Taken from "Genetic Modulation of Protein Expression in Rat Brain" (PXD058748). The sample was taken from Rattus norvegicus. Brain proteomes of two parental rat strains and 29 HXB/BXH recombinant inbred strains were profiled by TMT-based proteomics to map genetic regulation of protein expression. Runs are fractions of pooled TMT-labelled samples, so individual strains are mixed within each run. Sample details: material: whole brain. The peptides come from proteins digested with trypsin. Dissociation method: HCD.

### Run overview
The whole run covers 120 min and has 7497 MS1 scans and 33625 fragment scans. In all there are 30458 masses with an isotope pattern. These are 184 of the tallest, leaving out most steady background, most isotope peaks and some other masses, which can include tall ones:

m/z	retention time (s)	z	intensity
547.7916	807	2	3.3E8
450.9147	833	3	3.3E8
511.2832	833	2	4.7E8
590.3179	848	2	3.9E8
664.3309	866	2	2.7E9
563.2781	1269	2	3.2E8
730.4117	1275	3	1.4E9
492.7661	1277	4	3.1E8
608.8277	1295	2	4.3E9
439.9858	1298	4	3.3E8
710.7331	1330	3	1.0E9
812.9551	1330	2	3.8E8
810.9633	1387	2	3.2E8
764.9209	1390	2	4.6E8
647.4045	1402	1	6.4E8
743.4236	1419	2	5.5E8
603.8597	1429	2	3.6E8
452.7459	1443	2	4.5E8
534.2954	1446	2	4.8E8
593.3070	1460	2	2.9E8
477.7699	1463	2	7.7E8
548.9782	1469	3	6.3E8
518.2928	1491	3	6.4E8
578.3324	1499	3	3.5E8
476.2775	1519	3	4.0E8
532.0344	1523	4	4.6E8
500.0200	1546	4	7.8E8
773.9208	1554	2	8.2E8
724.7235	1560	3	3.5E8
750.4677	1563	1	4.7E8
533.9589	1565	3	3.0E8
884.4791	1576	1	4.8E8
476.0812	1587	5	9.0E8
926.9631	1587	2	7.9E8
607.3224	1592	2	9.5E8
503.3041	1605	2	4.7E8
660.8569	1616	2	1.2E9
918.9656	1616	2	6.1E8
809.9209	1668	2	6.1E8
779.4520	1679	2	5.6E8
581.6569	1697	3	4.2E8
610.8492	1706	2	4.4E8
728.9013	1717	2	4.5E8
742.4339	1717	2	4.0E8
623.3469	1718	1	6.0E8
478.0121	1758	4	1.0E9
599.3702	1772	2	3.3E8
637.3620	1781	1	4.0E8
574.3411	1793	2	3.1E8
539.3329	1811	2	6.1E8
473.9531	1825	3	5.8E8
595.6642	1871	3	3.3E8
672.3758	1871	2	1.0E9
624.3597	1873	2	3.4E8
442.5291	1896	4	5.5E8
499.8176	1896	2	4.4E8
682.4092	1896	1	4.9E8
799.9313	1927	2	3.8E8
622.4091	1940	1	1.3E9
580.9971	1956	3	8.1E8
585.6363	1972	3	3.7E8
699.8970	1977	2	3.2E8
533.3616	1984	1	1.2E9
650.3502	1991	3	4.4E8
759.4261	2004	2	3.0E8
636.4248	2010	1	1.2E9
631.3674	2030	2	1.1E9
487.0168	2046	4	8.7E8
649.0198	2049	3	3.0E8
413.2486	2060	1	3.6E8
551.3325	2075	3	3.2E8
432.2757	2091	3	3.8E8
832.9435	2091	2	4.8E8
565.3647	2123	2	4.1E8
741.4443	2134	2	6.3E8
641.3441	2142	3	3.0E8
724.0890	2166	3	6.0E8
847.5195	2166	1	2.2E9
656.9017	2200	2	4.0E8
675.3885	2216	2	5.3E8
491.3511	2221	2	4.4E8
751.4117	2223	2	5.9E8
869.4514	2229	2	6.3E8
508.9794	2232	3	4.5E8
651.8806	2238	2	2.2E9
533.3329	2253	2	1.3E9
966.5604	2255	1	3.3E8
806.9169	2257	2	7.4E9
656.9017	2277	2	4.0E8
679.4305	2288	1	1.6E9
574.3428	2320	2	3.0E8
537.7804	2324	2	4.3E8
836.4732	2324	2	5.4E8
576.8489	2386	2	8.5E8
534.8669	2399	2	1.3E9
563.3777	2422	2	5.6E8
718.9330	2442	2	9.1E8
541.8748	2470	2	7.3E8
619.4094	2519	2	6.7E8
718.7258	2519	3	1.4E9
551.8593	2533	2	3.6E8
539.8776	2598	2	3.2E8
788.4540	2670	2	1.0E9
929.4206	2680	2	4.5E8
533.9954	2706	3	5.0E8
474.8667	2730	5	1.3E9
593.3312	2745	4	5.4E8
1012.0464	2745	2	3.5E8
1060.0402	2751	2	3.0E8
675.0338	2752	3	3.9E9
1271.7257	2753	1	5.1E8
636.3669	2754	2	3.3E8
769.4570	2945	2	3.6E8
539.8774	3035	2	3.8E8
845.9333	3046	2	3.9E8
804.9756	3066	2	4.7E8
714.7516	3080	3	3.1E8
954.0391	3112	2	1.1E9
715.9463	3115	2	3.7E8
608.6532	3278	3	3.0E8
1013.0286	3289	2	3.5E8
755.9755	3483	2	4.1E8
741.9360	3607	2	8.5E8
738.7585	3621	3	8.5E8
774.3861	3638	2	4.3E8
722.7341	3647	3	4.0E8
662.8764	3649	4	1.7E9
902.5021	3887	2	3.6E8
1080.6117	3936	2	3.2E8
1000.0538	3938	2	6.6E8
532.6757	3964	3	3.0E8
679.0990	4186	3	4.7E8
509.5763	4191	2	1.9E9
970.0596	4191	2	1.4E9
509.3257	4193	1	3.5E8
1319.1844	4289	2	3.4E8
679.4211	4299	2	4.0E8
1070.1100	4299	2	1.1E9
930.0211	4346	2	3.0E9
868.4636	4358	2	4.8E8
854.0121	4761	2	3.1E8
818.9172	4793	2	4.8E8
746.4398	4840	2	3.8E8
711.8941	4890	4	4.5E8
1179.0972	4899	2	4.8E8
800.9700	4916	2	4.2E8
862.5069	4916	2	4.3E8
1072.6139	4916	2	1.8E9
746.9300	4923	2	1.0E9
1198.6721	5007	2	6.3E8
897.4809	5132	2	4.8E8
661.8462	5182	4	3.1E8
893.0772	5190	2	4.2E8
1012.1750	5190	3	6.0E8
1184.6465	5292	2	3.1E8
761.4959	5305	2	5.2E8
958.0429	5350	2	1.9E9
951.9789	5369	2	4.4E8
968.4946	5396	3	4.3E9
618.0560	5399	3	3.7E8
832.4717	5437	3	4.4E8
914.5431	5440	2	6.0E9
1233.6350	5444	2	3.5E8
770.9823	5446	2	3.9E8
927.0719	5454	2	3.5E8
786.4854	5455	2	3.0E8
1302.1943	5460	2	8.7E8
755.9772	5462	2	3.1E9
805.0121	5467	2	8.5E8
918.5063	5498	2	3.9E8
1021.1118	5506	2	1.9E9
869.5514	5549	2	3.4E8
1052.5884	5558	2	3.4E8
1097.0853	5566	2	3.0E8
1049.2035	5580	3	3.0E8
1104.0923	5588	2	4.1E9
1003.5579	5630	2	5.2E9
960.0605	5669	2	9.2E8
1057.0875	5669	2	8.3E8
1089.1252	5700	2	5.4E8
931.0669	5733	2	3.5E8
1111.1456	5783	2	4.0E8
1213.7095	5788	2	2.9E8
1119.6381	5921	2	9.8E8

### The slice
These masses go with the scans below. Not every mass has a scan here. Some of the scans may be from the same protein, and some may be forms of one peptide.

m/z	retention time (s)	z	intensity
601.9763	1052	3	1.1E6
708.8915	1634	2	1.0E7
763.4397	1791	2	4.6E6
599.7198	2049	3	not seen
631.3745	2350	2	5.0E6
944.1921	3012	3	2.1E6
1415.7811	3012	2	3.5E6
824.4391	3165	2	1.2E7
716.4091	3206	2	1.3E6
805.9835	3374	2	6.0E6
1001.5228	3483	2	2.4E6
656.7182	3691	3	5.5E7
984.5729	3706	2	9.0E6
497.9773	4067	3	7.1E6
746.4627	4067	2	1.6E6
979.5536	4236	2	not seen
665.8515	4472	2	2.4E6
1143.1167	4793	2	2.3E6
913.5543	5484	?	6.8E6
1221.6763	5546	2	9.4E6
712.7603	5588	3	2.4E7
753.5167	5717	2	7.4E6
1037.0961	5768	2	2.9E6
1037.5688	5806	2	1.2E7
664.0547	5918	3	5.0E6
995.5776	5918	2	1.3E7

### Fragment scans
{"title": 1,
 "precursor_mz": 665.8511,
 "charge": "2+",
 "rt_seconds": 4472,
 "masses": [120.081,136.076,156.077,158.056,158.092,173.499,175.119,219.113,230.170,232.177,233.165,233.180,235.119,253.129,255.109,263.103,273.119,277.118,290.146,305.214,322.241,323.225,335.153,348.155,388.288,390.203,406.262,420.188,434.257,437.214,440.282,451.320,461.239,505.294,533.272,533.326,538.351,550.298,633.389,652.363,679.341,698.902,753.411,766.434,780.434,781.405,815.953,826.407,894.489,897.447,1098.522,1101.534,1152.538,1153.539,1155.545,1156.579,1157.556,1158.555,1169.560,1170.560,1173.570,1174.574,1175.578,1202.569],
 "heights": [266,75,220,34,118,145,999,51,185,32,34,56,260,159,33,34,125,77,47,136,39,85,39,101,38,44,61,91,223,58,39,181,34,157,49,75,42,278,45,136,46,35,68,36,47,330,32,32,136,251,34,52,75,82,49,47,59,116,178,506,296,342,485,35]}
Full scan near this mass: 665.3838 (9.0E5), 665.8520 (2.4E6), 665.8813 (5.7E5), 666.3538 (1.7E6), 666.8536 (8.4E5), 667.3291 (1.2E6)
Rank 1: [+304.2071]-EAFELFDR [confident, 99%]
Source protein: Myosin light chain 6B like 1 (Myl6bl1, M0RDP3)
What each peak is: {"y1": 175.119, "y2": 290.146, "y3": 437.214, "y4": 550.298, "y5": 679.341, "y6": 826.407, "y7": 897.447, "b1": 434.257, "b2": 505.294, "b3": 652.363, "b4": 781.405, "b5": 894.489, "b7": 1156.579, "y1-NH3": 158.092, "y2-NH3": 273.119, "y3-NH3": 420.188, "y4-NH3": 533.272, "a1": 406.262, "a4": 753.411, "internal AF": 219.113, "internal FD": 263.103, "internal FE": 277.118, "internal AFE": 348.155, "internal FEL": 390.203, "internal AFEL": 461.239, "imm(F)": 120.081, "intact tag": 305.214}

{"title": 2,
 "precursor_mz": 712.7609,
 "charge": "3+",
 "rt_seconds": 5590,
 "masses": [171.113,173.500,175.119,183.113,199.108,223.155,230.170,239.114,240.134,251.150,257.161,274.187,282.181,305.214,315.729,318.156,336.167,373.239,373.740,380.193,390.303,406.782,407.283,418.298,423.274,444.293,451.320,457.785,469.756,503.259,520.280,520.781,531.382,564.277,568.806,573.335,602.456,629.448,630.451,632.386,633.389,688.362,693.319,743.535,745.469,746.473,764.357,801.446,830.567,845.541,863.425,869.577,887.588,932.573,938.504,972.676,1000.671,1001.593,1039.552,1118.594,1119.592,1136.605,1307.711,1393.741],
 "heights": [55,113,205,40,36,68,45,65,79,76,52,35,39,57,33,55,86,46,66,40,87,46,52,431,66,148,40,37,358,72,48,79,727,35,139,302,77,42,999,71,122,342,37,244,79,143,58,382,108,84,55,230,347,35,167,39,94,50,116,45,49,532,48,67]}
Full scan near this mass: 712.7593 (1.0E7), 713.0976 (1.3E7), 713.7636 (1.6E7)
Rank 1: [+304.2071]-LLVISGIPTHLDEAVVR [confident, 99%]
Source protein: HECT domain E3 ubiquitin protein ligase 4 (Hectd4, A0A8I5ZZM0)
What each peak is: {"y1": 175.119, "y2": 274.187, "y4": 444.293, "y5": 573.335, "y6": 688.362, "y7": 801.446, "y8": 938.504, "y8^2": 469.756, "y9": 1039.552, "y9^2": 520.280, "y10": 1136.605, "y10^2": 568.806, "y13": 1393.741, "b1": 418.298, "b2": 531.382, "b3": 630.451, "b4": 743.535, "b5": 830.567, "b6": 887.588, "b7": 1000.671, "y2-NH3": 257.161, "y10-H2O": 1118.594, "b6-H2O": 869.577, "a1": 390.303, "a3": 602.456, "a7": 972.676, "internal GI": 171.113, "internal PT": 199.108, "internal HL-CO": 223.155, "internal TH": 239.114, "internal HL": 251.150, "internal PTH-H2O": 318.156, "internal PTH": 336.167, "internal PTHLD": 564.277, "internal PTHLDE": 693.319, "intact tag": 305.214, "y10-H2O M+1": 1119.592}

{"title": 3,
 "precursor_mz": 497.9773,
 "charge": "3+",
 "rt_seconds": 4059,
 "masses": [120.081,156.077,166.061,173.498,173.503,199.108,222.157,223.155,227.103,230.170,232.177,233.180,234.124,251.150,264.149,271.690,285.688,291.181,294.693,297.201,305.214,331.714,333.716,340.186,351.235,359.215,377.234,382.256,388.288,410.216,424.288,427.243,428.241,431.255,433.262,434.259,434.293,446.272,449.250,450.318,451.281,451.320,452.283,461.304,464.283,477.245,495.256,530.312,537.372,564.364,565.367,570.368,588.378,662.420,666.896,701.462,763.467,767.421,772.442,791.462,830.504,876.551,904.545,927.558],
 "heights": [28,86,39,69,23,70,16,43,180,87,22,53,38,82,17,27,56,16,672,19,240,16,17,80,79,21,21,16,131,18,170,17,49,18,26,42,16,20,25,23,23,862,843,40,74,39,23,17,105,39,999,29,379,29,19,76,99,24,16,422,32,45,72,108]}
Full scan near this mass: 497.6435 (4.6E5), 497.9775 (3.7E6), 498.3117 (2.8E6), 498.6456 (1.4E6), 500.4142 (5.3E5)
Rank 1: [+304.2071]-FLPELHK[+304.2071] [confident, 99%]
Source protein: Arachidonate--CoA ligase (Slc27a4, A6JTS4)
What each peak is: {"y1": 451.320, "y2": 588.378, "y2^2": 294.693, "y3": 701.462, "y3^2": 351.235, "y4": 830.504, "y5": 927.558, "y5^2": 464.283, "b1": 452.283, "b2": 565.367, "b3": 662.420, "b4": 791.462, "b5": 904.545, "y1-NH3": 434.293, "y2-H2O": 570.368, "a1": 424.288, "a2": 537.372, "a4": 763.467, "a5": 876.551, "internal PE-CO": 199.108, "internal LH-CO": 223.155, "internal PE": 227.103, "internal LH": 251.150, "internal LPE": 340.186, "internal PELH": 477.245, "imm(F)": 120.081, "intact tag": 305.214}

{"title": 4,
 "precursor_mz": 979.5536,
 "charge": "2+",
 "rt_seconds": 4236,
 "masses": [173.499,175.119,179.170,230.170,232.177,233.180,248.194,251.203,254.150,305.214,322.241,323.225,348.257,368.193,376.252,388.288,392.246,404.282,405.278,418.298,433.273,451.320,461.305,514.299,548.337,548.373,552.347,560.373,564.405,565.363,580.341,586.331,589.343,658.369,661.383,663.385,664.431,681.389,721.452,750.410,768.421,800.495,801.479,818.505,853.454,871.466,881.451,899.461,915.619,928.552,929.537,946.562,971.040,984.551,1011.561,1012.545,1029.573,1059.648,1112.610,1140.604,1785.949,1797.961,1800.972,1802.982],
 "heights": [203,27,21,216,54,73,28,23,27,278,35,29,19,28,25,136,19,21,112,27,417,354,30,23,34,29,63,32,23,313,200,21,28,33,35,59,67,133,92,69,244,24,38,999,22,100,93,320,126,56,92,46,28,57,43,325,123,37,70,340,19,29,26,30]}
Rank 1: [+304.2071]-QFTSMLQPGVNK[+304.2071] [confident, 99%]
Source protein: Potassium/sodium hyperpolarization-activated cyclic nucleotide-gated channel 1 (Hcn1, Q9JKB0)
What each peak is: {"y1": 451.320, "y2": 565.363, "y3": 664.431, "y4": 721.452, "y5": 818.505, "y6": 946.562, "y7": 1059.648, "b1": 433.273, "b2": 580.341, "b3": 681.389, "b4": 768.421, "b5": 899.461, "b6": 1012.545, "b7": 1140.604, "y2-NH3": 548.337, "y5-NH3": 801.479, "y6-NH3": 929.537, "b3-H2O": 663.385, "b4-H2O": 750.410, "b5-H2O": 881.451, "a1": 405.278, "a2": 552.347, "a5": 871.466, "a6": 984.551, "a7": 1112.610, "parent-NH3^2": 971.040, "internal PGV": 254.150, "internal PGVN": 368.193, "intact tag": 305.214}

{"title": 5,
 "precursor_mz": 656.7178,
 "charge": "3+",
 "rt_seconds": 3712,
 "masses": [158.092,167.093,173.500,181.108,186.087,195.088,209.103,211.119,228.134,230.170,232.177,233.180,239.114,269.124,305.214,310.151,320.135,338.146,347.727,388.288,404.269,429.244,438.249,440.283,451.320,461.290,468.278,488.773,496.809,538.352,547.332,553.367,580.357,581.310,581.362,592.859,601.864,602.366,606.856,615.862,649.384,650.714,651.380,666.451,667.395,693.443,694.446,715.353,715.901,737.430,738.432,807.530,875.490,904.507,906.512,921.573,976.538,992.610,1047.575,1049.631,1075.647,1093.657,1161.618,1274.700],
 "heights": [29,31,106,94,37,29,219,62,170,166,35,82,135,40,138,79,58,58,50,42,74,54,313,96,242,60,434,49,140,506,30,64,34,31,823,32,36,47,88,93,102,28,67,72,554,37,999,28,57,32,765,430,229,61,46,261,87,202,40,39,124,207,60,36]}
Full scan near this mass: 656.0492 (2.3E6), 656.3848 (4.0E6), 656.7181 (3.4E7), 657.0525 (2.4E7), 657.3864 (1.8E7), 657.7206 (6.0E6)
Rank 1: [+304.2071]-YLILNATHAESK[+304.2071] [confident, 99%]
Source protein: 14-3-3 protein beta/alpha (Ywhab, P35213)
What each peak is: {"y1": 451.320, "y2": 538.352, "y3": 667.395, "y4": 738.432, "y5": 875.490, "y5^2": 438.249, "y6": 976.538, "y6^2": 488.773, "y7": 1047.575, "y8": 1161.618, "y8^2": 581.310, "y9": 1274.700, "b1": 468.278, "b2": 581.362, "b3": 694.446, "b4": 807.530, "b5": 921.573, "b6": 992.610, "b7": 1093.657, "b8^2": 615.862, "b9^2": 651.380, "b10^2": 715.901, "y3-H2O": 649.384, "y5-H2O^2": 429.244, "b7-H2O": 1075.647, "b8-H2O^2": 606.856, "a1": 440.283, "a2": 553.367, "a3": 666.451, "parent-H2O^3": 650.714, "internal NA-CO": 158.092, "internal HA-CO": 181.108, "internal NA": 186.087, "internal HA": 209.103, "internal TH-CO": 211.119, "internal LN": 228.134, "internal TH": 239.114, "internal ATH": 310.151, "internal HAE-H2O": 320.135, "internal HAE": 338.146, "intact tag": 305.214}

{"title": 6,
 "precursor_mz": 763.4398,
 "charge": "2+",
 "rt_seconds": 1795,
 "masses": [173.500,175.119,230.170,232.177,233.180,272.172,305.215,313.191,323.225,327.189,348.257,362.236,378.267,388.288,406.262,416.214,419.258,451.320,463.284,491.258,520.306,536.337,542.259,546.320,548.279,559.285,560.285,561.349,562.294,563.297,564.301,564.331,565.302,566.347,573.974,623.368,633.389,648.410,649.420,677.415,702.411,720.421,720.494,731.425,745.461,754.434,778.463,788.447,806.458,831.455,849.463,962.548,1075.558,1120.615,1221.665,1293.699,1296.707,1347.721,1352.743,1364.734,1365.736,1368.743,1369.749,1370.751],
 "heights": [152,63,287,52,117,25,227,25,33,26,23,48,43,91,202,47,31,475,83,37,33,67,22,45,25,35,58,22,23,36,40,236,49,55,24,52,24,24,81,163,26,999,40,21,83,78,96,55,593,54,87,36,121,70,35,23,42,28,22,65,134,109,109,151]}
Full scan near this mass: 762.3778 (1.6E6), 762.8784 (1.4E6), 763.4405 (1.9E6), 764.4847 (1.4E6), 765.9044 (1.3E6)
Rank 1: [+304.2071]-TGTLEPGDK[+304.2071] [confident, 99%]
Source protein: Glutamate receptor-interacting protein 2 (Grip2, Q9WTW1)
What each peak is: {"y1": 451.320, "y2": 566.347, "y3": 623.368, "y4": 720.421, "y5": 849.463, "y6": 962.548, "y8": 1120.615, "b1": 406.262, "b2": 463.284, "b3": 564.331, "b4": 677.415, "b5": 806.458, "b8": 1075.558, "y4-H2O": 702.411, "y5-H2O": 831.455, "b3-H2O": 546.320, "b5-H2O": 788.447, "a1": 378.267, "a3": 536.337, "a4": 649.420, "a5": 778.463, "parent-H2O^2": 754.434, "intact tag": 305.215}

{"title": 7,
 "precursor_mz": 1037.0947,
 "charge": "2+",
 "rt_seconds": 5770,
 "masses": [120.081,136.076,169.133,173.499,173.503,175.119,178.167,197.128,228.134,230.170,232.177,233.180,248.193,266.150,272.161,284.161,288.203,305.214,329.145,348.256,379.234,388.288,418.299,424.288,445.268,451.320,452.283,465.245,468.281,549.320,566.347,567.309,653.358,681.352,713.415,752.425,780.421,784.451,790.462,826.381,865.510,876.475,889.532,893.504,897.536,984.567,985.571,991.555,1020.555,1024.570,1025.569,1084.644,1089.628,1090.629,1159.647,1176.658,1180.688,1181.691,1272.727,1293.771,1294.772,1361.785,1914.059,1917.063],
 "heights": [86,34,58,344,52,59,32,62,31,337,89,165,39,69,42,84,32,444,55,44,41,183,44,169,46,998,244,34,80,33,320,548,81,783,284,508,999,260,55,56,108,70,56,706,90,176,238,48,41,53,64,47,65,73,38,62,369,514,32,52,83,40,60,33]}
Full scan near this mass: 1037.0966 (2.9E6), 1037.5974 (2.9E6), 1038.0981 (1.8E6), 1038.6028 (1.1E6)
Rank 1: [+304.2071]-FDNVLPVSLAFDK[+304.2071] [confident, 99%]
Source protein: Ubiquitin-like modifier-activating enzyme ATG7 (Atg7, Q641Y5)
What each peak is: {"y1": 451.320, "y2": 566.347, "y3": 713.415, "y4": 784.451, "y5": 897.536, "y6": 984.567, "y8": 1180.688, "y9": 1293.771, "b1": 452.283, "b2": 567.309, "b3": 681.352, "b4": 780.421, "b5": 893.504, "b7": 1089.628, "b8": 1176.658, "y2-NH3": 549.320, "b5-NH3": 876.475, "a1": 424.288, "a3": 653.358, "a4": 752.425, "a5": 865.510, "internal PV-CO": 169.133, "internal PV": 197.128, "internal PVS-H2O": 266.150, "internal SLA": 272.161, "internal PVS": 284.161, "internal DNV": 329.145, "internal PVSLA": 468.281, "imm(F)": 120.081, "intact tag": 305.214, "b7 M+1": 1090.629, "y8 M+1": 1181.691, "y9 M+1": 1294.772}

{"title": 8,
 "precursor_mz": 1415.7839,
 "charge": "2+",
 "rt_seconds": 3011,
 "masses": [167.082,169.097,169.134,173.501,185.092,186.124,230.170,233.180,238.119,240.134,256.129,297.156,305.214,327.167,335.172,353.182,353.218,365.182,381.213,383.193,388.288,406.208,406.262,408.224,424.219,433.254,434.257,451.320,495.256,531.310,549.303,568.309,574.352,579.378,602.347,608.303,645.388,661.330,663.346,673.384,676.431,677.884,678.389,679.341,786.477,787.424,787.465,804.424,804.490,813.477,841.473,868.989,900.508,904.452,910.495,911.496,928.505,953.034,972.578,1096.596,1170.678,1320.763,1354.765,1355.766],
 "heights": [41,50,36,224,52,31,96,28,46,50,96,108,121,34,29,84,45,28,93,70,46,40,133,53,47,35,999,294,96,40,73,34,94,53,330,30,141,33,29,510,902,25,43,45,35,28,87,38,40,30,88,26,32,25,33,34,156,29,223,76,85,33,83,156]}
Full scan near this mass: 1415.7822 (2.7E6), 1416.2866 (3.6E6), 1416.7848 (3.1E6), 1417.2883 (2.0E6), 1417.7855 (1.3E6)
Rank 1: [+304.2071]-EPAAPASPAPSPVPSPTPAQPQK[+304.2071] [confident, 99%]
Source protein: MAP7 domain-containing protein 1 (Map7d1, A0A8I5ZM56)
What each peak is: {"y1": 451.320, "y2": 579.378, "y3": 676.431, "y4": 804.490, "y6": 972.578, "y8": 1170.678, "y10": 1354.765, "b1": 434.257, "b2": 531.310, "b3": 602.347, "b4": 673.384, "b6": 841.473, "b7": 928.505, "b9": 1096.596, "y4-H2O": 786.477, "y4-NH3": 787.465, "b7-H2O": 910.495, "a1": 406.262, "a3": 574.352, "a4": 645.388, "a6": 813.477, "a7": 900.508, "internal SP-H2O": 167.082, "internal PA": 169.097, "internal SP": 185.092, "internal PAS-H2O": 238.119, "internal PAA": 240.134, "internal PAS": 256.129, "internal PAQ": 297.156, "internal APAS": 327.167, "internal PASP": 353.182, "internal PSPV": 381.213, "internal PSPT": 383.193, "internal PAAPA": 408.224, "internal PASPA": 424.219, "internal PTPAQ": 495.256, "internal PAPSPV": 549.303, "intact tag": 305.214, "b7-H2O M+1": 911.496}

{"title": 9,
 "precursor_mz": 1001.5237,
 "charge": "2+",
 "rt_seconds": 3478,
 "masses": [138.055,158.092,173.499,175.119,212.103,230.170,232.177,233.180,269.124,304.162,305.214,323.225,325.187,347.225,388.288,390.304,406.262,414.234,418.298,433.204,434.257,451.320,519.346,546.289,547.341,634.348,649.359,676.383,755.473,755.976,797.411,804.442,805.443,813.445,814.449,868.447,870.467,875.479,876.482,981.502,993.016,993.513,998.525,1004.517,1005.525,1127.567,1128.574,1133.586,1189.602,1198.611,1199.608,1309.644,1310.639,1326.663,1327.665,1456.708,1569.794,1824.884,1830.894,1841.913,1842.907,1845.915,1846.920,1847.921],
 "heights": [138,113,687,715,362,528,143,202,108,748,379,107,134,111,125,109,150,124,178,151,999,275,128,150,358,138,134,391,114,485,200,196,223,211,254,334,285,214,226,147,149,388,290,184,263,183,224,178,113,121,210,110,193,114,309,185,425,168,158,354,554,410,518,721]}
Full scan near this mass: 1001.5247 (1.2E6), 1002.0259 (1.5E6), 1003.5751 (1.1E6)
Rank 1: [+304.2071]-ELEQAEQGPGLLEER [confident, 99%]
Source protein: Double C2-like domain-containing protein alpha (Doc2a, P70611)
What each peak is: {"y1": 175.119, "y2": 304.162, "y3": 433.204, "y4": 546.289, "y7": 813.445, "y8": 870.467, "y9": 998.525, "y10": 1127.567, "y11": 1198.611, "y12": 1326.663, "b1": 434.257, "b2": 547.341, "b3": 676.383, "b4": 804.442, "b5": 875.479, "b6": 1004.517, "b8": 1189.602, "y1-NH3": 158.092, "y9-NH3": 981.502, "y12-NH3": 1309.644, "a1": 406.262, "a2": 519.346, "parent-NH3^2": 993.016, "internal GPG": 212.103, "internal GPGL": 325.187, "intact tag": 305.214, "b5 M+1": 876.482, "y10 M+1": 1128.574}

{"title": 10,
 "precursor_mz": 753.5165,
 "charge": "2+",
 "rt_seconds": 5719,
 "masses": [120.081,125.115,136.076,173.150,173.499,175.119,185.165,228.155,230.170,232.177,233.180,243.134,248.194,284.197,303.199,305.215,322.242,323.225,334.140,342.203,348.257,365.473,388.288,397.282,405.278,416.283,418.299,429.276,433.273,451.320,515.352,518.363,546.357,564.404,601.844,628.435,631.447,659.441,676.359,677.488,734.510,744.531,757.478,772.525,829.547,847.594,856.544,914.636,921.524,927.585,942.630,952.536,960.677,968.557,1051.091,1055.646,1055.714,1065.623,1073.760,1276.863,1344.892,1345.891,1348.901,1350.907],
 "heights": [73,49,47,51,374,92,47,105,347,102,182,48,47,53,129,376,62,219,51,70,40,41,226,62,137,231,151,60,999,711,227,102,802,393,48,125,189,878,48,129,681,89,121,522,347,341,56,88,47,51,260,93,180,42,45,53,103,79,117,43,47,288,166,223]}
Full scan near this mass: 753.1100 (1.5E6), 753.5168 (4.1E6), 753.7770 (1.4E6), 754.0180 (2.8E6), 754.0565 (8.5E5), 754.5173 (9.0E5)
Rank 1: [+304.2071]-QLLIGLLK[+304.2071] [confident, 99%]
Source protein: Syndetin (Vps50, F1LSG8)
What each peak is: {"y1": 451.320, "y2": 564.404, "y3": 677.488, "y4": 734.510, "y5": 847.594, "y6": 960.677, "y7": 1073.760, "b1": 433.273, "b2": 546.357, "b3": 659.441, "b4": 772.525, "b5": 829.547, "b6": 942.630, "b7": 1055.714, "a1": 405.278, "a2": 518.363, "a3": 631.447, "a4": 744.531, "a6": 914.636, "internal LIG": 284.197, "internal LLIG": 397.282, "intact tag": 305.215}

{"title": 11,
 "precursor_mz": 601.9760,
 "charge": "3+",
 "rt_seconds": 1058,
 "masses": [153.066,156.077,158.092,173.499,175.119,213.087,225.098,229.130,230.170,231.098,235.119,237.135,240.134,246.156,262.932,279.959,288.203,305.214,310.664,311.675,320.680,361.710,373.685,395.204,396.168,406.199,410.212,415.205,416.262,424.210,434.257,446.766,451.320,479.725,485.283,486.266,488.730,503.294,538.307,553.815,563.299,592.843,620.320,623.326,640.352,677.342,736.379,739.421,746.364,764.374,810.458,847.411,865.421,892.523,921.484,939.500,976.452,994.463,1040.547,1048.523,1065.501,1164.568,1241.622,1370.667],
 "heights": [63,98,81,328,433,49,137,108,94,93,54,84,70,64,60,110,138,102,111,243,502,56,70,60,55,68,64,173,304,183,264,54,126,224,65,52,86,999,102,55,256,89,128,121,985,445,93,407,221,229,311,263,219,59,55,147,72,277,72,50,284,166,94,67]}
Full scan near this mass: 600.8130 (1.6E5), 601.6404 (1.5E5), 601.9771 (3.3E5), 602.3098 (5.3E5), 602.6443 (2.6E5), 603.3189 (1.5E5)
Rank 1: [+304.2071]-EEGGSTEAVHSGLAR [confident, 99%]
Source protein: HECT domain E3 ubiquitin protein ligase 4 (Hectd4, A0A8I5ZZM0)
What each peak is: {"y1": 175.119, "y2": 246.156, "y4": 416.262, "y5": 503.294, "y6": 640.352, "y6^2": 320.680, "y7": 739.421, "y8": 810.458, "y9": 939.500, "y10": 1040.547, "y13": 1241.622, "y14": 1370.667, "b1": 434.257, "b2": 563.299, "b3": 620.320, "b4": 677.342, "b5": 764.374, "b6": 865.421, "b7": 994.463, "b8": 1065.501, "b9": 1164.568, "y1-NH3": 158.092, "y2-NH3": 229.130, "y5-H2O": 485.283, "y5-NH3": 486.266, "y6-NH3": 623.326, "y6-H2O^2": 311.675, "y9-H2O": 921.484, "b5-H2O": 746.364, "b6-H2O": 847.411, "b7-H2O": 976.452, "a5": 736.379, "internal TE-H2O": 213.087, "internal HS": 225.098, "internal TE": 231.098, "internal VH": 237.135, "internal AVHS": 395.204, "intact tag": 305.214}

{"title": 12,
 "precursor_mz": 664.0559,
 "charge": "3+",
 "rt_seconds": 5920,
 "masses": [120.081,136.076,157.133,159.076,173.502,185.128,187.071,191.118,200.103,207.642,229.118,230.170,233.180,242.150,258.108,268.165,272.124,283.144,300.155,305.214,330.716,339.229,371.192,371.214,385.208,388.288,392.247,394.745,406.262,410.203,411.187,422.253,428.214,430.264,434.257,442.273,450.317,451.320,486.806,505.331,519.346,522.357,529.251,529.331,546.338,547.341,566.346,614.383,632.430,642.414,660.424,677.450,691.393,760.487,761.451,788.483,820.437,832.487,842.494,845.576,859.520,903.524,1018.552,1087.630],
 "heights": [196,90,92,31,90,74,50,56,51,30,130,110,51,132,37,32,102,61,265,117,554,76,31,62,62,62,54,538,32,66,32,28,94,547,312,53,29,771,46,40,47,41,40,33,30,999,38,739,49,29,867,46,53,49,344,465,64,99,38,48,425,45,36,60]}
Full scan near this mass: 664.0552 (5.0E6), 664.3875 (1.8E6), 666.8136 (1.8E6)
Rank 1: [+304.2071]-EILQALDAAFYK[+304.2071] [confident, 99%]
Source protein: Ro60, Y RNA binding protein (Ro60, A0ABK0LK12)
What each peak is: {"y1": 451.320, "y2": 614.383, "y3": 761.451, "y4": 832.487, "y5": 903.524, "y6": 1018.552, "b1": 434.257, "b2": 547.341, "b3": 660.424, "b4": 788.483, "b5": 859.520, "b7": 1087.630, "b2-H2O": 529.331, "b3-H2O": 642.414, "b5-NH3": 842.494, "a1": 406.262, "a2": 519.346, "a3": 632.430, "a4": 760.487, "internal AL-CO": 157.133, "internal DA-CO": 159.076, "internal AL": 185.128, "internal DA": 187.071, "internal QA": 200.103, "internal LD": 229.118, "internal LQ": 242.150, "internal DAA": 258.108, "internal ALD": 300.155, "internal ALDA": 371.192, "internal QALD": 428.214, "imm(F)": 120.081, "imm(Y)": 136.076, "intact tag": 305.214}

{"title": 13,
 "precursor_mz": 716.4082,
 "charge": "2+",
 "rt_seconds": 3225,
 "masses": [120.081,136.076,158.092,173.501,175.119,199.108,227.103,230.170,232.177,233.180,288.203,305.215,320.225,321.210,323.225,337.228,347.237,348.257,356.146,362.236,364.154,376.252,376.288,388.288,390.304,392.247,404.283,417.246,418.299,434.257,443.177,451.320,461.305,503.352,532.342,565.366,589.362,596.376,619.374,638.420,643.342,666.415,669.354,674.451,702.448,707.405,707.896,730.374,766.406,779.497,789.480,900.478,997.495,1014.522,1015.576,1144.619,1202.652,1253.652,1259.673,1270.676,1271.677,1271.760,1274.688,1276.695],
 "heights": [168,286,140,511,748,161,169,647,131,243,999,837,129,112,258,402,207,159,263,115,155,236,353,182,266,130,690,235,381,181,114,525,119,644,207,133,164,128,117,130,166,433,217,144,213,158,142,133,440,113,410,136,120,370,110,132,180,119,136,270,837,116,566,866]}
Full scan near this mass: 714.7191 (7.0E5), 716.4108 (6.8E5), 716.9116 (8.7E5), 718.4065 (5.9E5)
Rank 1: [+304.2071]-INGLSPEEIR [confident, 99%]
Source protein: Katanin p60 ATPase-containing subunit A-like 1 (Katnal1, Q5XIK7)
What each peak is: {"y1": 175.119, "y2": 288.203, "y3": 417.246, "y5": 643.342, "y6": 730.374, "y8": 900.478, "y9": 1014.522, "b1": 418.299, "b2": 532.342, "b3": 589.362, "b4": 702.448, "b5": 789.480, "b7": 1015.576, "b8": 1144.619, "y1-NH3": 158.092, "y9-NH3": 997.495, "a1": 390.304, "a4": 674.451, "parent-H2O^2": 707.405, "parent-NH3^2": 707.896, "internal PEE": 356.146, "internal SPEE": 443.177, "intact tag": 305.215}

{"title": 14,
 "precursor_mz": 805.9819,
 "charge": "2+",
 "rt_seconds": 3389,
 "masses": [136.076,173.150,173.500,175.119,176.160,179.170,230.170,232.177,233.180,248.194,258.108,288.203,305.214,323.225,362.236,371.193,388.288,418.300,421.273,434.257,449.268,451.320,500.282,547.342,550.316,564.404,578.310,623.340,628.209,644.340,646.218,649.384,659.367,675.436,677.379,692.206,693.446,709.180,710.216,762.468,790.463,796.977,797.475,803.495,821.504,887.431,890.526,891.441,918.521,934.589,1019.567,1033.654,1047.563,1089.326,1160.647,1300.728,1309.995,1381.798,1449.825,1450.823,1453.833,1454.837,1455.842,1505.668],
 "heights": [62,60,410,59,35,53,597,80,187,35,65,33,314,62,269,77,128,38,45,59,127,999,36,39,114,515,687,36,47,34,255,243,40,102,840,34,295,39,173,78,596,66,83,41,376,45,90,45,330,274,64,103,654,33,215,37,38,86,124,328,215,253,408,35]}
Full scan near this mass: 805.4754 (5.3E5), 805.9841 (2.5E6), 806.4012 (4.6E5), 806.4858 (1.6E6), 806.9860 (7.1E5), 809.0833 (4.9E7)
Rank 1: [+304.2071]-GSEVIQEIK[+304.2071] [confident, 99%]
Source protein: Ro60, Y RNA binding protein (Ro60, A0ABK0LK12)
What each peak is: {"y1": 451.320, "y2": 564.404, "y3": 693.446, "y4": 821.504, "y5": 934.589, "y6": 1033.654, "b1": 362.236, "b2": 449.268, "b3": 578.310, "b4": 677.379, "b5": 790.463, "b6": 918.521, "b7": 1047.563, "b8": 1160.647, "y3-H2O": 675.436, "y4-H2O": 803.495, "b4-H2O": 659.367, "a2": 421.273, "a3": 550.316, "a4": 649.384, "a5": 762.468, "a6": 890.526, "a7": 1019.567, "parent-H2O^2": 796.977, "parent-NH3^2": 797.475, "internal QE": 258.108, "internal IQE": 371.193, "intact tag": 305.214}

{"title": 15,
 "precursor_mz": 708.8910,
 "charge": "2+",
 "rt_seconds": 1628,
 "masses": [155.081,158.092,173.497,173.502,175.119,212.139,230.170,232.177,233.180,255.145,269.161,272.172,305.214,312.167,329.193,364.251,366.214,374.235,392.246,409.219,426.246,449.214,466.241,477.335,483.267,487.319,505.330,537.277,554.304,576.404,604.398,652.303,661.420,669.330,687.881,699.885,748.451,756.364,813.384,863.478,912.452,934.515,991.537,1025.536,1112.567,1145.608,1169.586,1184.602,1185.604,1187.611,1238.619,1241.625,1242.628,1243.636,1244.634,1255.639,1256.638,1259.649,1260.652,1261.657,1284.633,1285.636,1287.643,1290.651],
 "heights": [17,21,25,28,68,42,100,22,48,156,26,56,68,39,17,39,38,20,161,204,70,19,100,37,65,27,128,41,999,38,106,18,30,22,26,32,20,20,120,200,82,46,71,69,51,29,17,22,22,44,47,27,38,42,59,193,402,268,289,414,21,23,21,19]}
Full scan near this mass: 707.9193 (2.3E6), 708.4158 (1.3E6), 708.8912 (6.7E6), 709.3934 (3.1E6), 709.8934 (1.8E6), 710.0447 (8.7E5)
Rank 1: [+304.2071]-SLVGSDAGPGPR [confident, 99%]
Source protein: Complement C1q tumor necrosis factor-related protein 4 (C1qtnf4, A6HN85)
What each peak is: {"y1": 175.119, "y2": 272.172, "y3": 329.193, "y4": 426.246, "y5": 483.267, "y6": 554.304, "y7": 669.330, "y8": 756.364, "y9": 813.384, "y10": 912.452, "y11": 1025.536, "b1": 392.246, "b2": 505.330, "b3": 604.398, "b4": 661.420, "b5": 748.451, "b6": 863.478, "b7": 934.515, "b8": 991.537, "b10": 1145.608, "y1-NH3": 158.092, "y2-NH3": 255.145, "y3-NH3": 312.167, "y4-NH3": 409.219, "y5-NH3": 466.241, "y6-NH3": 537.277, "y7-NH3": 652.303, "b2-H2O": 487.319, "a1": 364.251, "a2": 477.335, "a3": 576.404, "parent-H2O^2": 699.885, "internal GP": 155.081, "intact tag": 305.214}

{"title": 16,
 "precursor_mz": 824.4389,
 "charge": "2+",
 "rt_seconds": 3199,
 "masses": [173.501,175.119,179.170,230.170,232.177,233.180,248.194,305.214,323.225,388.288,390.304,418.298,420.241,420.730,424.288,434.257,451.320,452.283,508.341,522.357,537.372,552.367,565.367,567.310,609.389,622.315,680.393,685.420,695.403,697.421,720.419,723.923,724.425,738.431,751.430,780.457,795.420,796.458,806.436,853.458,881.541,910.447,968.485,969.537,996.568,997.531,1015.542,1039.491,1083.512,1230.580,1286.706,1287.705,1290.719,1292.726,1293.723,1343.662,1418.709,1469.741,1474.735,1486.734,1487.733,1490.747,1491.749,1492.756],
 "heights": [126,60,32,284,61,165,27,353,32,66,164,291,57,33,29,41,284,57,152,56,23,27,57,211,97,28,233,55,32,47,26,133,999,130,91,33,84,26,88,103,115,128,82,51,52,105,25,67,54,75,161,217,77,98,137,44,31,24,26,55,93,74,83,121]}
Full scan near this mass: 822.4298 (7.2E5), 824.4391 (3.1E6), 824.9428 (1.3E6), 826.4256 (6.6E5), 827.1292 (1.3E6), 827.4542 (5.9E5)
Rank 1: [+304.2071]-LFDDDETGK[+304.2071] [confident, 99%]
Source protein: Centrin 2 (Cetn2, G3V9W0)
What each peak is: {"y1": 451.320, "y2": 508.341, "y3": 609.389, "y4": 738.431, "y5": 853.458, "y6": 968.485, "y7": 1083.512, "y8": 1230.580, "b1": 418.298, "b2": 565.367, "b3": 680.393, "b4": 795.420, "b5": 910.447, "b6": 1039.491, "y4-H2O": 720.419, "a1": 390.304, "a2": 537.372, "intact tag": 305.214}

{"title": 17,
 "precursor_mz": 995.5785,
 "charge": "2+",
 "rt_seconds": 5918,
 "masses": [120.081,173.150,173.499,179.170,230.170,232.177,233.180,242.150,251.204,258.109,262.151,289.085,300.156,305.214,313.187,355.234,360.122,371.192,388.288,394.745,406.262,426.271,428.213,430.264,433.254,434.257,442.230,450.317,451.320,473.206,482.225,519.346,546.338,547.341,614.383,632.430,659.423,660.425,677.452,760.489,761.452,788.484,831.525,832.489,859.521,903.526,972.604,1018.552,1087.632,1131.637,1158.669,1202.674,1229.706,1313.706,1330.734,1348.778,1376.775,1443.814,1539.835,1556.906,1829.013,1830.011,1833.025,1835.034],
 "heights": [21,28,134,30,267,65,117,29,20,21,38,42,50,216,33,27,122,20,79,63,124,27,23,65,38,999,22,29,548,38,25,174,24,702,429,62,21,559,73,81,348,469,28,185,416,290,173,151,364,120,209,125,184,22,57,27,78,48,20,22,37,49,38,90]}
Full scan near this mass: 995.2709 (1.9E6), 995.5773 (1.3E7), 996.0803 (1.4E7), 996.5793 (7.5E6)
The same neutral mass as scan 12, at another charge and at about the same time. Shared peaks include that scan's b5, b7, y1, y2, y3, y4, y5 and y6.
Rank 1: [+304.2071]-EILQALDAAFYK[+304.2071] [confident, 99%]
Source protein: Ro60, Y RNA binding protein (Ro60, A0ABK0LK12)
What each peak is: {"y1": 451.320, "y2": 614.383, "y3": 761.452, "y4": 832.489, "y5": 903.526, "y6": 1018.552, "y7": 1131.637, "y8": 1202.674, "y9": 1330.734, "y10": 1443.814, "y11": 1556.906, "b1": 434.257, "b2": 547.341, "b3": 660.425, "b4": 788.484, "b5": 859.521, "b6": 972.604, "b7": 1087.632, "b8": 1158.669, "b9": 1229.706, "b10": 1376.775, "b11": 1539.835, "y9-NH3": 1313.706, "a1": 406.262, "a2": 519.346, "a3": 632.430, "a4": 760.489, "a5": 831.525, "a10": 1348.778, "internal LQ": 242.150, "internal DAA": 258.109, "internal ALD": 300.156, "internal LQA": 313.187, "internal ILQ": 355.234, "internal ALDA": 371.192, "internal ILQA": 426.271, "internal QALD": 428.213, "imm(F)": 120.081, "intact tag": 305.214}

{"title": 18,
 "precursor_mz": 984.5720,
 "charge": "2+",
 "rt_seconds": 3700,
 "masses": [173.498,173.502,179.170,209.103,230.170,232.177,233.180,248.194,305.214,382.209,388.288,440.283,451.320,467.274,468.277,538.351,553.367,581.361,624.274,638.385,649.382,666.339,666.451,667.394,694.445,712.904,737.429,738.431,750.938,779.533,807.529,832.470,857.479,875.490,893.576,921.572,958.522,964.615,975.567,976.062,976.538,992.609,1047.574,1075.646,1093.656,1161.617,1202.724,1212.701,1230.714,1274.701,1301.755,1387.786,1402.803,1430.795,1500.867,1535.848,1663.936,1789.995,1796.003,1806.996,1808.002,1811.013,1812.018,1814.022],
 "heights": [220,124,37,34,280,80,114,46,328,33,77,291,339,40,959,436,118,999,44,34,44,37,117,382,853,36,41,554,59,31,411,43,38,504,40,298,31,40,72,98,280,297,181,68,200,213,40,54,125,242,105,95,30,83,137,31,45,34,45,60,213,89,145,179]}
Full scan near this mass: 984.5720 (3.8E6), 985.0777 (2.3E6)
Same neutral mass as scan 5, in a different charge state and at about the same time. The peaks in common include scan 5's y2, y3, y4, y5, y6, y7, y8 and y9.
Rank 1: [+304.2071]-YLILNATHAESK[+304.2071] [confident, 99%]
Source protein: 14-3-3 protein beta/alpha (Ywhab, P35213)
What each peak is: {"y1": 451.320, "y2": 538.351, "y3": 667.394, "y4": 738.431, "y5": 875.490, "y6": 976.538, "y7": 1047.574, "y8": 1161.617, "y9": 1274.701, "y10": 1387.786, "y11": 1500.867, "y11^2": 750.938, "b1": 468.277, "b2": 581.361, "b3": 694.445, "b4": 807.529, "b5": 921.572, "b6": 992.609, "b7": 1093.656, "b8": 1230.714, "b9": 1301.755, "b10": 1430.795, "y3-H2O": 649.382, "y5-H2O": 857.479, "y6-H2O": 958.522, "b7-H2O": 1075.646, "b8-H2O": 1212.701, "a1": 440.283, "a2": 553.367, "a3": 666.451, "a4": 779.533, "a5": 893.576, "a6": 964.615, "a8": 1202.724, "a10": 1402.803, "parent-H2O^2": 975.567, "parent-NH3^2": 976.062, "internal HA": 209.103, "intact tag": 305.214}

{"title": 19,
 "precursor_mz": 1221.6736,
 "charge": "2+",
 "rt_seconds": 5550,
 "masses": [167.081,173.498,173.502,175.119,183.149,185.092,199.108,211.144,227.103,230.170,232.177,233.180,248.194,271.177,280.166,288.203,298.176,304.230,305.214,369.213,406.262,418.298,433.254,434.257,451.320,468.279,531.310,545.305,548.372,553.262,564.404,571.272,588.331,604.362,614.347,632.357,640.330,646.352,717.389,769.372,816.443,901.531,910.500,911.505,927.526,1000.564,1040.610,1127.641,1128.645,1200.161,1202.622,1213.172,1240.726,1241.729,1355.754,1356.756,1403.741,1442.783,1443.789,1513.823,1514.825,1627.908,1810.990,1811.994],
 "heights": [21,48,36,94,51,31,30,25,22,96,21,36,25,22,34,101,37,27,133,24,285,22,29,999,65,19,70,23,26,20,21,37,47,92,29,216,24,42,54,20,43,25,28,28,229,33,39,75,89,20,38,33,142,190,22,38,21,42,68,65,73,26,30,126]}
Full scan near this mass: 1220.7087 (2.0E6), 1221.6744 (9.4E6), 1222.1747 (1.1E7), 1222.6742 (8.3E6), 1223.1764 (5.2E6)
Rank 1: [+304.2071]-EPTPSIASDISLPIATQELR [confident, 99%]
Source protein: Extended synaptotagmin 2 (Esyt2, A0ABK0L8J3)
What each peak is: {"y1": 175.119, "y2": 288.203, "y4": 545.305, "y5": 646.352, "y6": 717.389, "y8": 927.526, "y9": 1040.610, "y10": 1127.641, "y11": 1240.726, "y12": 1355.754, "y13": 1442.783, "y14": 1513.823, "y17": 1810.990, "b1": 434.257, "b2": 531.310, "b3": 632.357, "b5": 816.443, "b7": 1000.564, "b9": 1202.622, "y2-NH3": 271.177, "y8-NH3": 910.500, "b3-H2O": 614.347, "a1": 406.262, "a3": 604.362, "internal PS-H2O": 167.081, "internal LP-CO": 183.149, "internal PS": 185.092, "internal PT": 199.108, "internal LP": 211.144, "internal PSI-H2O": 280.166, "internal PSI": 298.176, "internal PSIA": 369.213, "internal PSIASD": 571.272, "internal PIATQE": 640.330, "intact tag": 305.214, "y8-NH3 M+1": 911.505, "y10 M+1": 1128.645, "y11 M+1": 1241.729, "y13 M+1": 1443.789, "y14 M+1": 1514.825}

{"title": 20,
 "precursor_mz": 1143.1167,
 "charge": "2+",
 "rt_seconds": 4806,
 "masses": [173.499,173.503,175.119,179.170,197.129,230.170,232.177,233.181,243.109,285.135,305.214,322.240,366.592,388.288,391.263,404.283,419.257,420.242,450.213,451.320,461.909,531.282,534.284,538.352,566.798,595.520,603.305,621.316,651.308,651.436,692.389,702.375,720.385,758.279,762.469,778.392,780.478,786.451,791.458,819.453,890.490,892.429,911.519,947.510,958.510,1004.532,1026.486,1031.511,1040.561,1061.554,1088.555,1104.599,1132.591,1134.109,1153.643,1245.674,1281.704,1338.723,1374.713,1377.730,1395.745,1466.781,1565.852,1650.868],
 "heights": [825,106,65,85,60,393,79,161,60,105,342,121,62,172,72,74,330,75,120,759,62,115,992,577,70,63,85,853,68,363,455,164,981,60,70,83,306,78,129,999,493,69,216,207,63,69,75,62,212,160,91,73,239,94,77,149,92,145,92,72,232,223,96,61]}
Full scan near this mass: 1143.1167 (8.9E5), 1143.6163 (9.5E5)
Rank 1: [+304.2071]-NDSVVAGGGAIEMELSK[+304.2071] [confident, 99%]
Source protein: T-complex protein 1 subunit eta (Cct7, A0A8I6AR12)
What each peak is: {"y1": 451.320, "y2": 538.352, "y3": 651.436, "y4": 780.478, "y5": 911.519, "y6": 1040.561, "y7": 1153.643, "y9": 1281.704, "y10": 1338.723, "y11": 1395.745, "y12": 1466.781, "y13": 1565.852, "b1": 419.257, "b2": 534.284, "b3": 621.316, "b4": 720.385, "b5": 819.453, "b6": 890.490, "b7": 947.510, "b8": 1004.532, "b9": 1061.554, "b10": 1132.591, "b11": 1245.674, "b12": 1374.713, "y4-H2O": 762.469, "y11-H2O": 1377.730, "b3-H2O": 603.305, "b4-H2O": 702.375, "a1": 391.263, "a4": 692.389, "a5": 791.458, "a10": 1104.599, "parent-H2O^2": 1134.109, "internal AGGG": 243.109, "intact tag": 305.214}

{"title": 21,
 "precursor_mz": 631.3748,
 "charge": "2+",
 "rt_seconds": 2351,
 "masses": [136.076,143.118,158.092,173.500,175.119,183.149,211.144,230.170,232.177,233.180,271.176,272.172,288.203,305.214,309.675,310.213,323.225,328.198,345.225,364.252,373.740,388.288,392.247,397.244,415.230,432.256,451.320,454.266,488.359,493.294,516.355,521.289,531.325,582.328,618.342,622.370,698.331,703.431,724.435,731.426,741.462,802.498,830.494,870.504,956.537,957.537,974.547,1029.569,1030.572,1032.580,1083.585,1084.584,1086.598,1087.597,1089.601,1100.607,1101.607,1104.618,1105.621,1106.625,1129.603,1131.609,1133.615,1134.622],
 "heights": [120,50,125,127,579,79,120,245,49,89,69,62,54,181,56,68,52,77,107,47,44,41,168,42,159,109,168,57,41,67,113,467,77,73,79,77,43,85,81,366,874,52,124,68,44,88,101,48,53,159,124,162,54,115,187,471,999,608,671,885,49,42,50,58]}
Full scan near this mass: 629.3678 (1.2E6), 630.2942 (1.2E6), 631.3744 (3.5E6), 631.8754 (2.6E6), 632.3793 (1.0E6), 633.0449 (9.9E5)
Rank 1: [+304.2071]-SEPLVSGIR [confident, 99%]
Source protein: Phosphatase and actin regulator 3 (Phactr3, Q6RFY2)
What each peak is: {"y1": 175.119, "y2": 288.203, "y3": 345.225, "y4": 432.256, "y5": 531.325, "y7": 741.462, "y8": 870.504, "b1": 392.247, "b2": 521.289, "b3": 618.342, "b4": 731.426, "b5": 830.494, "b7": 974.547, "y1-NH3": 158.092, "y2-NH3": 271.176, "y3-NH3": 328.198, "y4-NH3": 415.230, "y7-NH3": 724.435, "b7-H2O": 956.537, "a1": 364.252, "a2": 493.294, "a4": 703.431, "a5": 802.498, "parent-H2O^2": 622.370, "internal PLV": 310.213, "internal PLVS": 397.244, "internal PLVSG": 454.266, "intact tag": 305.214}

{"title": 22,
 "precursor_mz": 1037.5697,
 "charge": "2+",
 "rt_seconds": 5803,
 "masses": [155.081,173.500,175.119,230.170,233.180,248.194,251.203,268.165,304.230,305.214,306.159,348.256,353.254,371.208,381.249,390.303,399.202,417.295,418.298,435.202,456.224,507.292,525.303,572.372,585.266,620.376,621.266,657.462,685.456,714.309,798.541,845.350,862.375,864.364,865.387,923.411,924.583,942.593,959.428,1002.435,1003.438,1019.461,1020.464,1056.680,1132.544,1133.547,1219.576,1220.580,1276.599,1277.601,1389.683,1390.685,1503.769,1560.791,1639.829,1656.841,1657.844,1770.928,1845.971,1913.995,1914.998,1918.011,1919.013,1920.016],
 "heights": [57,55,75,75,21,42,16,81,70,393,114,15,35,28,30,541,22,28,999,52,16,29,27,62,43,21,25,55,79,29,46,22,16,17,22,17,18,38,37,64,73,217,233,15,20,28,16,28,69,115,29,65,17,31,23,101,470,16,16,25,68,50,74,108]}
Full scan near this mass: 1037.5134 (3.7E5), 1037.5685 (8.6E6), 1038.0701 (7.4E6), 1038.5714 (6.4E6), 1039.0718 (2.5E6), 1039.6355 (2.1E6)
Rank 1: [+304.2071]-LPGLIGSIPGPFGEEMR [confident, 99%]
Source protein: Acid ceramidase (Asah1, Q6P7S1)
What each peak is: {"y1": 175.119, "y2": 306.159, "y3": 435.202, "y5": 621.266, "y7": 865.387, "y9": 1019.461, "y10": 1132.544, "y11": 1219.576, "y12": 1276.599, "y13": 1389.683, "y16": 1656.841, "b1": 418.298, "b3": 572.372, "b4": 685.456, "b5": 798.541, "b7": 942.593, "y9-NH3": 1002.435, "b7-H2O": 924.583, "a1": 390.303, "a4": 657.462, "internal PG": 155.081, "internal PGL": 268.165, "internal PGLI": 381.249, "internal PGPF": 399.202, "internal PGPFG": 456.224, "internal PGLIGS": 525.303, "internal PGPFGE": 585.266, "intact tag": 305.214, "y9-NH3 M+1": 1003.438, "y9 M+1": 1020.464, "y10 M+1": 1133.547}

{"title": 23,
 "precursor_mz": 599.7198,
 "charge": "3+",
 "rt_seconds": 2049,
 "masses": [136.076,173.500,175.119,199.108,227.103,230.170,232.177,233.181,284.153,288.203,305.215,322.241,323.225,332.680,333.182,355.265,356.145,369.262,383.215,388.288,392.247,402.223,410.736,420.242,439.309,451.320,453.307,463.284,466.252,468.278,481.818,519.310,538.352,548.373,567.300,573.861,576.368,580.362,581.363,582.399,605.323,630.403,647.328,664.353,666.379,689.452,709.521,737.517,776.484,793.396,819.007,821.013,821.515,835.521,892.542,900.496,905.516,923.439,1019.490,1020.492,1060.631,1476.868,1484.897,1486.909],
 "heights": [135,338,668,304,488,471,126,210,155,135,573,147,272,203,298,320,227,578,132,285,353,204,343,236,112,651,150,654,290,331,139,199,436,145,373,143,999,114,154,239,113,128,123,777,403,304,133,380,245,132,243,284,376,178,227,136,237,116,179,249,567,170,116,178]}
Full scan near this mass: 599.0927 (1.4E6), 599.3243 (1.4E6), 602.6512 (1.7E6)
Rank 1: [+304.2071]-K[+304.2071]PAGPSISK[+304.2071] [confident, 99%]
Source protein: Myosin light chain 6B like 1 (Myl6bl1, M0RDP3)
What each peak is: {"y1": 451.320, "y2": 538.352, "y5": 835.521, "y6": 892.542, "y8": 1060.631, "b1": 737.517, "b1^2": 369.262, "b3^2": 453.307, "b4^2": 481.818, "b6^2": 573.861, "b7^2": 630.403, "a1": 709.521, "intact tag": 305.215}
Another precursor seems to contribute: [+304.2071]-SALLSPEEPPASHR [z=3] - y1 175.119, b2 463.284, y5 567.300, b3 576.368, y6 664.353, b4 689.452, b5 776.484, y7 793.396, y9 1019.490

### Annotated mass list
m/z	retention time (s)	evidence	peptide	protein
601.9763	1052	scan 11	[+304.2071]-EEGGSTEAVHSGLAR	Hectd4
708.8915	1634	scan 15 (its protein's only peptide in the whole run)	[+304.2071]-SLVGSDAGPGPR	C1qtnf4 (rests on one peptide)
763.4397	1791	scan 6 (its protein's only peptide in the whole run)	[+304.2071]-TGTLEPGDK[+304.2071]	Grip2 (rests on one peptide)
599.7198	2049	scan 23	[+304.2071]-K[+304.2071]PAGPSISK[+304.2071]	Myl6bl1
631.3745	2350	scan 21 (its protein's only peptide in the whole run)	[+304.2071]-SEPLVSGIR	Phactr3 (rests on one peptide)
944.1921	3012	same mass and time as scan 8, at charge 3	[+304.2071]-EPAAPASPAPSPVPSPTPAQPQK[+304.2071]	Map7d1
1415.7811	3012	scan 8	[+304.2071]-EPAAPASPAPSPVPSPTPAQPQK[+304.2071]	Map7d1
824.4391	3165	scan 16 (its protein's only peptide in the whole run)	[+304.2071]-LFDDDETGK[+304.2071]	Cetn2 (rests on one peptide)
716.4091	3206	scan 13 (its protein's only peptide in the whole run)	[+304.2071]-INGLSPEEIR	Katnal1 (rests on one peptide)
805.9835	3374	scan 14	[+304.2071]-GSEVIQEIK[+304.2071]	Ro60
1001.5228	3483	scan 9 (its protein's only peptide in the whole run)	[+304.2071]-ELEQAEQGPGLLEER	Doc2a (rests on one peptide)
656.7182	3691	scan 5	[+304.2071]-YLILNATHAESK[+304.2071]	Ywhab
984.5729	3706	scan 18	[+304.2071]-YLILNATHAESK[+304.2071]	Ywhab
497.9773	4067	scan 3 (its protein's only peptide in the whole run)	[+304.2071]-FLPELHK[+304.2071]	Slc27a4 (rests on one peptide)
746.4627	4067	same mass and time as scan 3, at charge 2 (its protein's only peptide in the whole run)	[+304.2071]-FLPELHK[+304.2071]	Slc27a4 (rests on one peptide)
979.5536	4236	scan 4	[+304.2071]-QFTSMLQPGVNK[+304.2071]	Hcn1
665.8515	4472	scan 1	[+304.2071]-EAFELFDR	Myl6bl1
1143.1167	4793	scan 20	[+304.2071]-NDSVVAGGGAIEMELSK[+304.2071]	Cct7
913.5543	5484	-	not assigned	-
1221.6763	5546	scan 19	[+304.2071]-EPTPSIASDISLPIATQELR	Esyt2
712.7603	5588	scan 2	[+304.2071]-LLVISGIPTHLDEAVVR	Hectd4
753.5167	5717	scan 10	[+304.2071]-QLLIGLLK[+304.2071]	Vps50
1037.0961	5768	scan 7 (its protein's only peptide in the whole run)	[+304.2071]-FDNVLPVSLAFDK[+304.2071]	Atg7 (rests on one peptide)
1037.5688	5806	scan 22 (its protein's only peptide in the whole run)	[+304.2071]-LPGLIGSIPGPFGEEMR	Asah1 (rests on one peptide)
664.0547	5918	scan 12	[+304.2071]-EILQALDAAFYK[+304.2071]	Ro60
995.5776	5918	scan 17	[+304.2071]-EILQALDAAFYK[+304.2071]	Ro60

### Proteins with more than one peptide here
- Scans 1 and 23: 2 peptides of Myosin light chain 6B like 1 (Myl6bl1, M0RDP3). These scans cover residues 49-57 and 108-115 of its 246 residues.
- Scans 2 and 11: 2 peptides of HECT domain E3 ubiquitin protein ligase 4 (Hectd4, A0A8I5ZZM0). These scans cover residues 1851-1865 and 3487-3503 of its 4506 residues.
- Scans 12, 14 and 17: 2 peptides of Ro60, Y RNA binding protein (Ro60, A0ABK0LK12). These scans cover residues 91-99 and 369-380 of its 559 residues.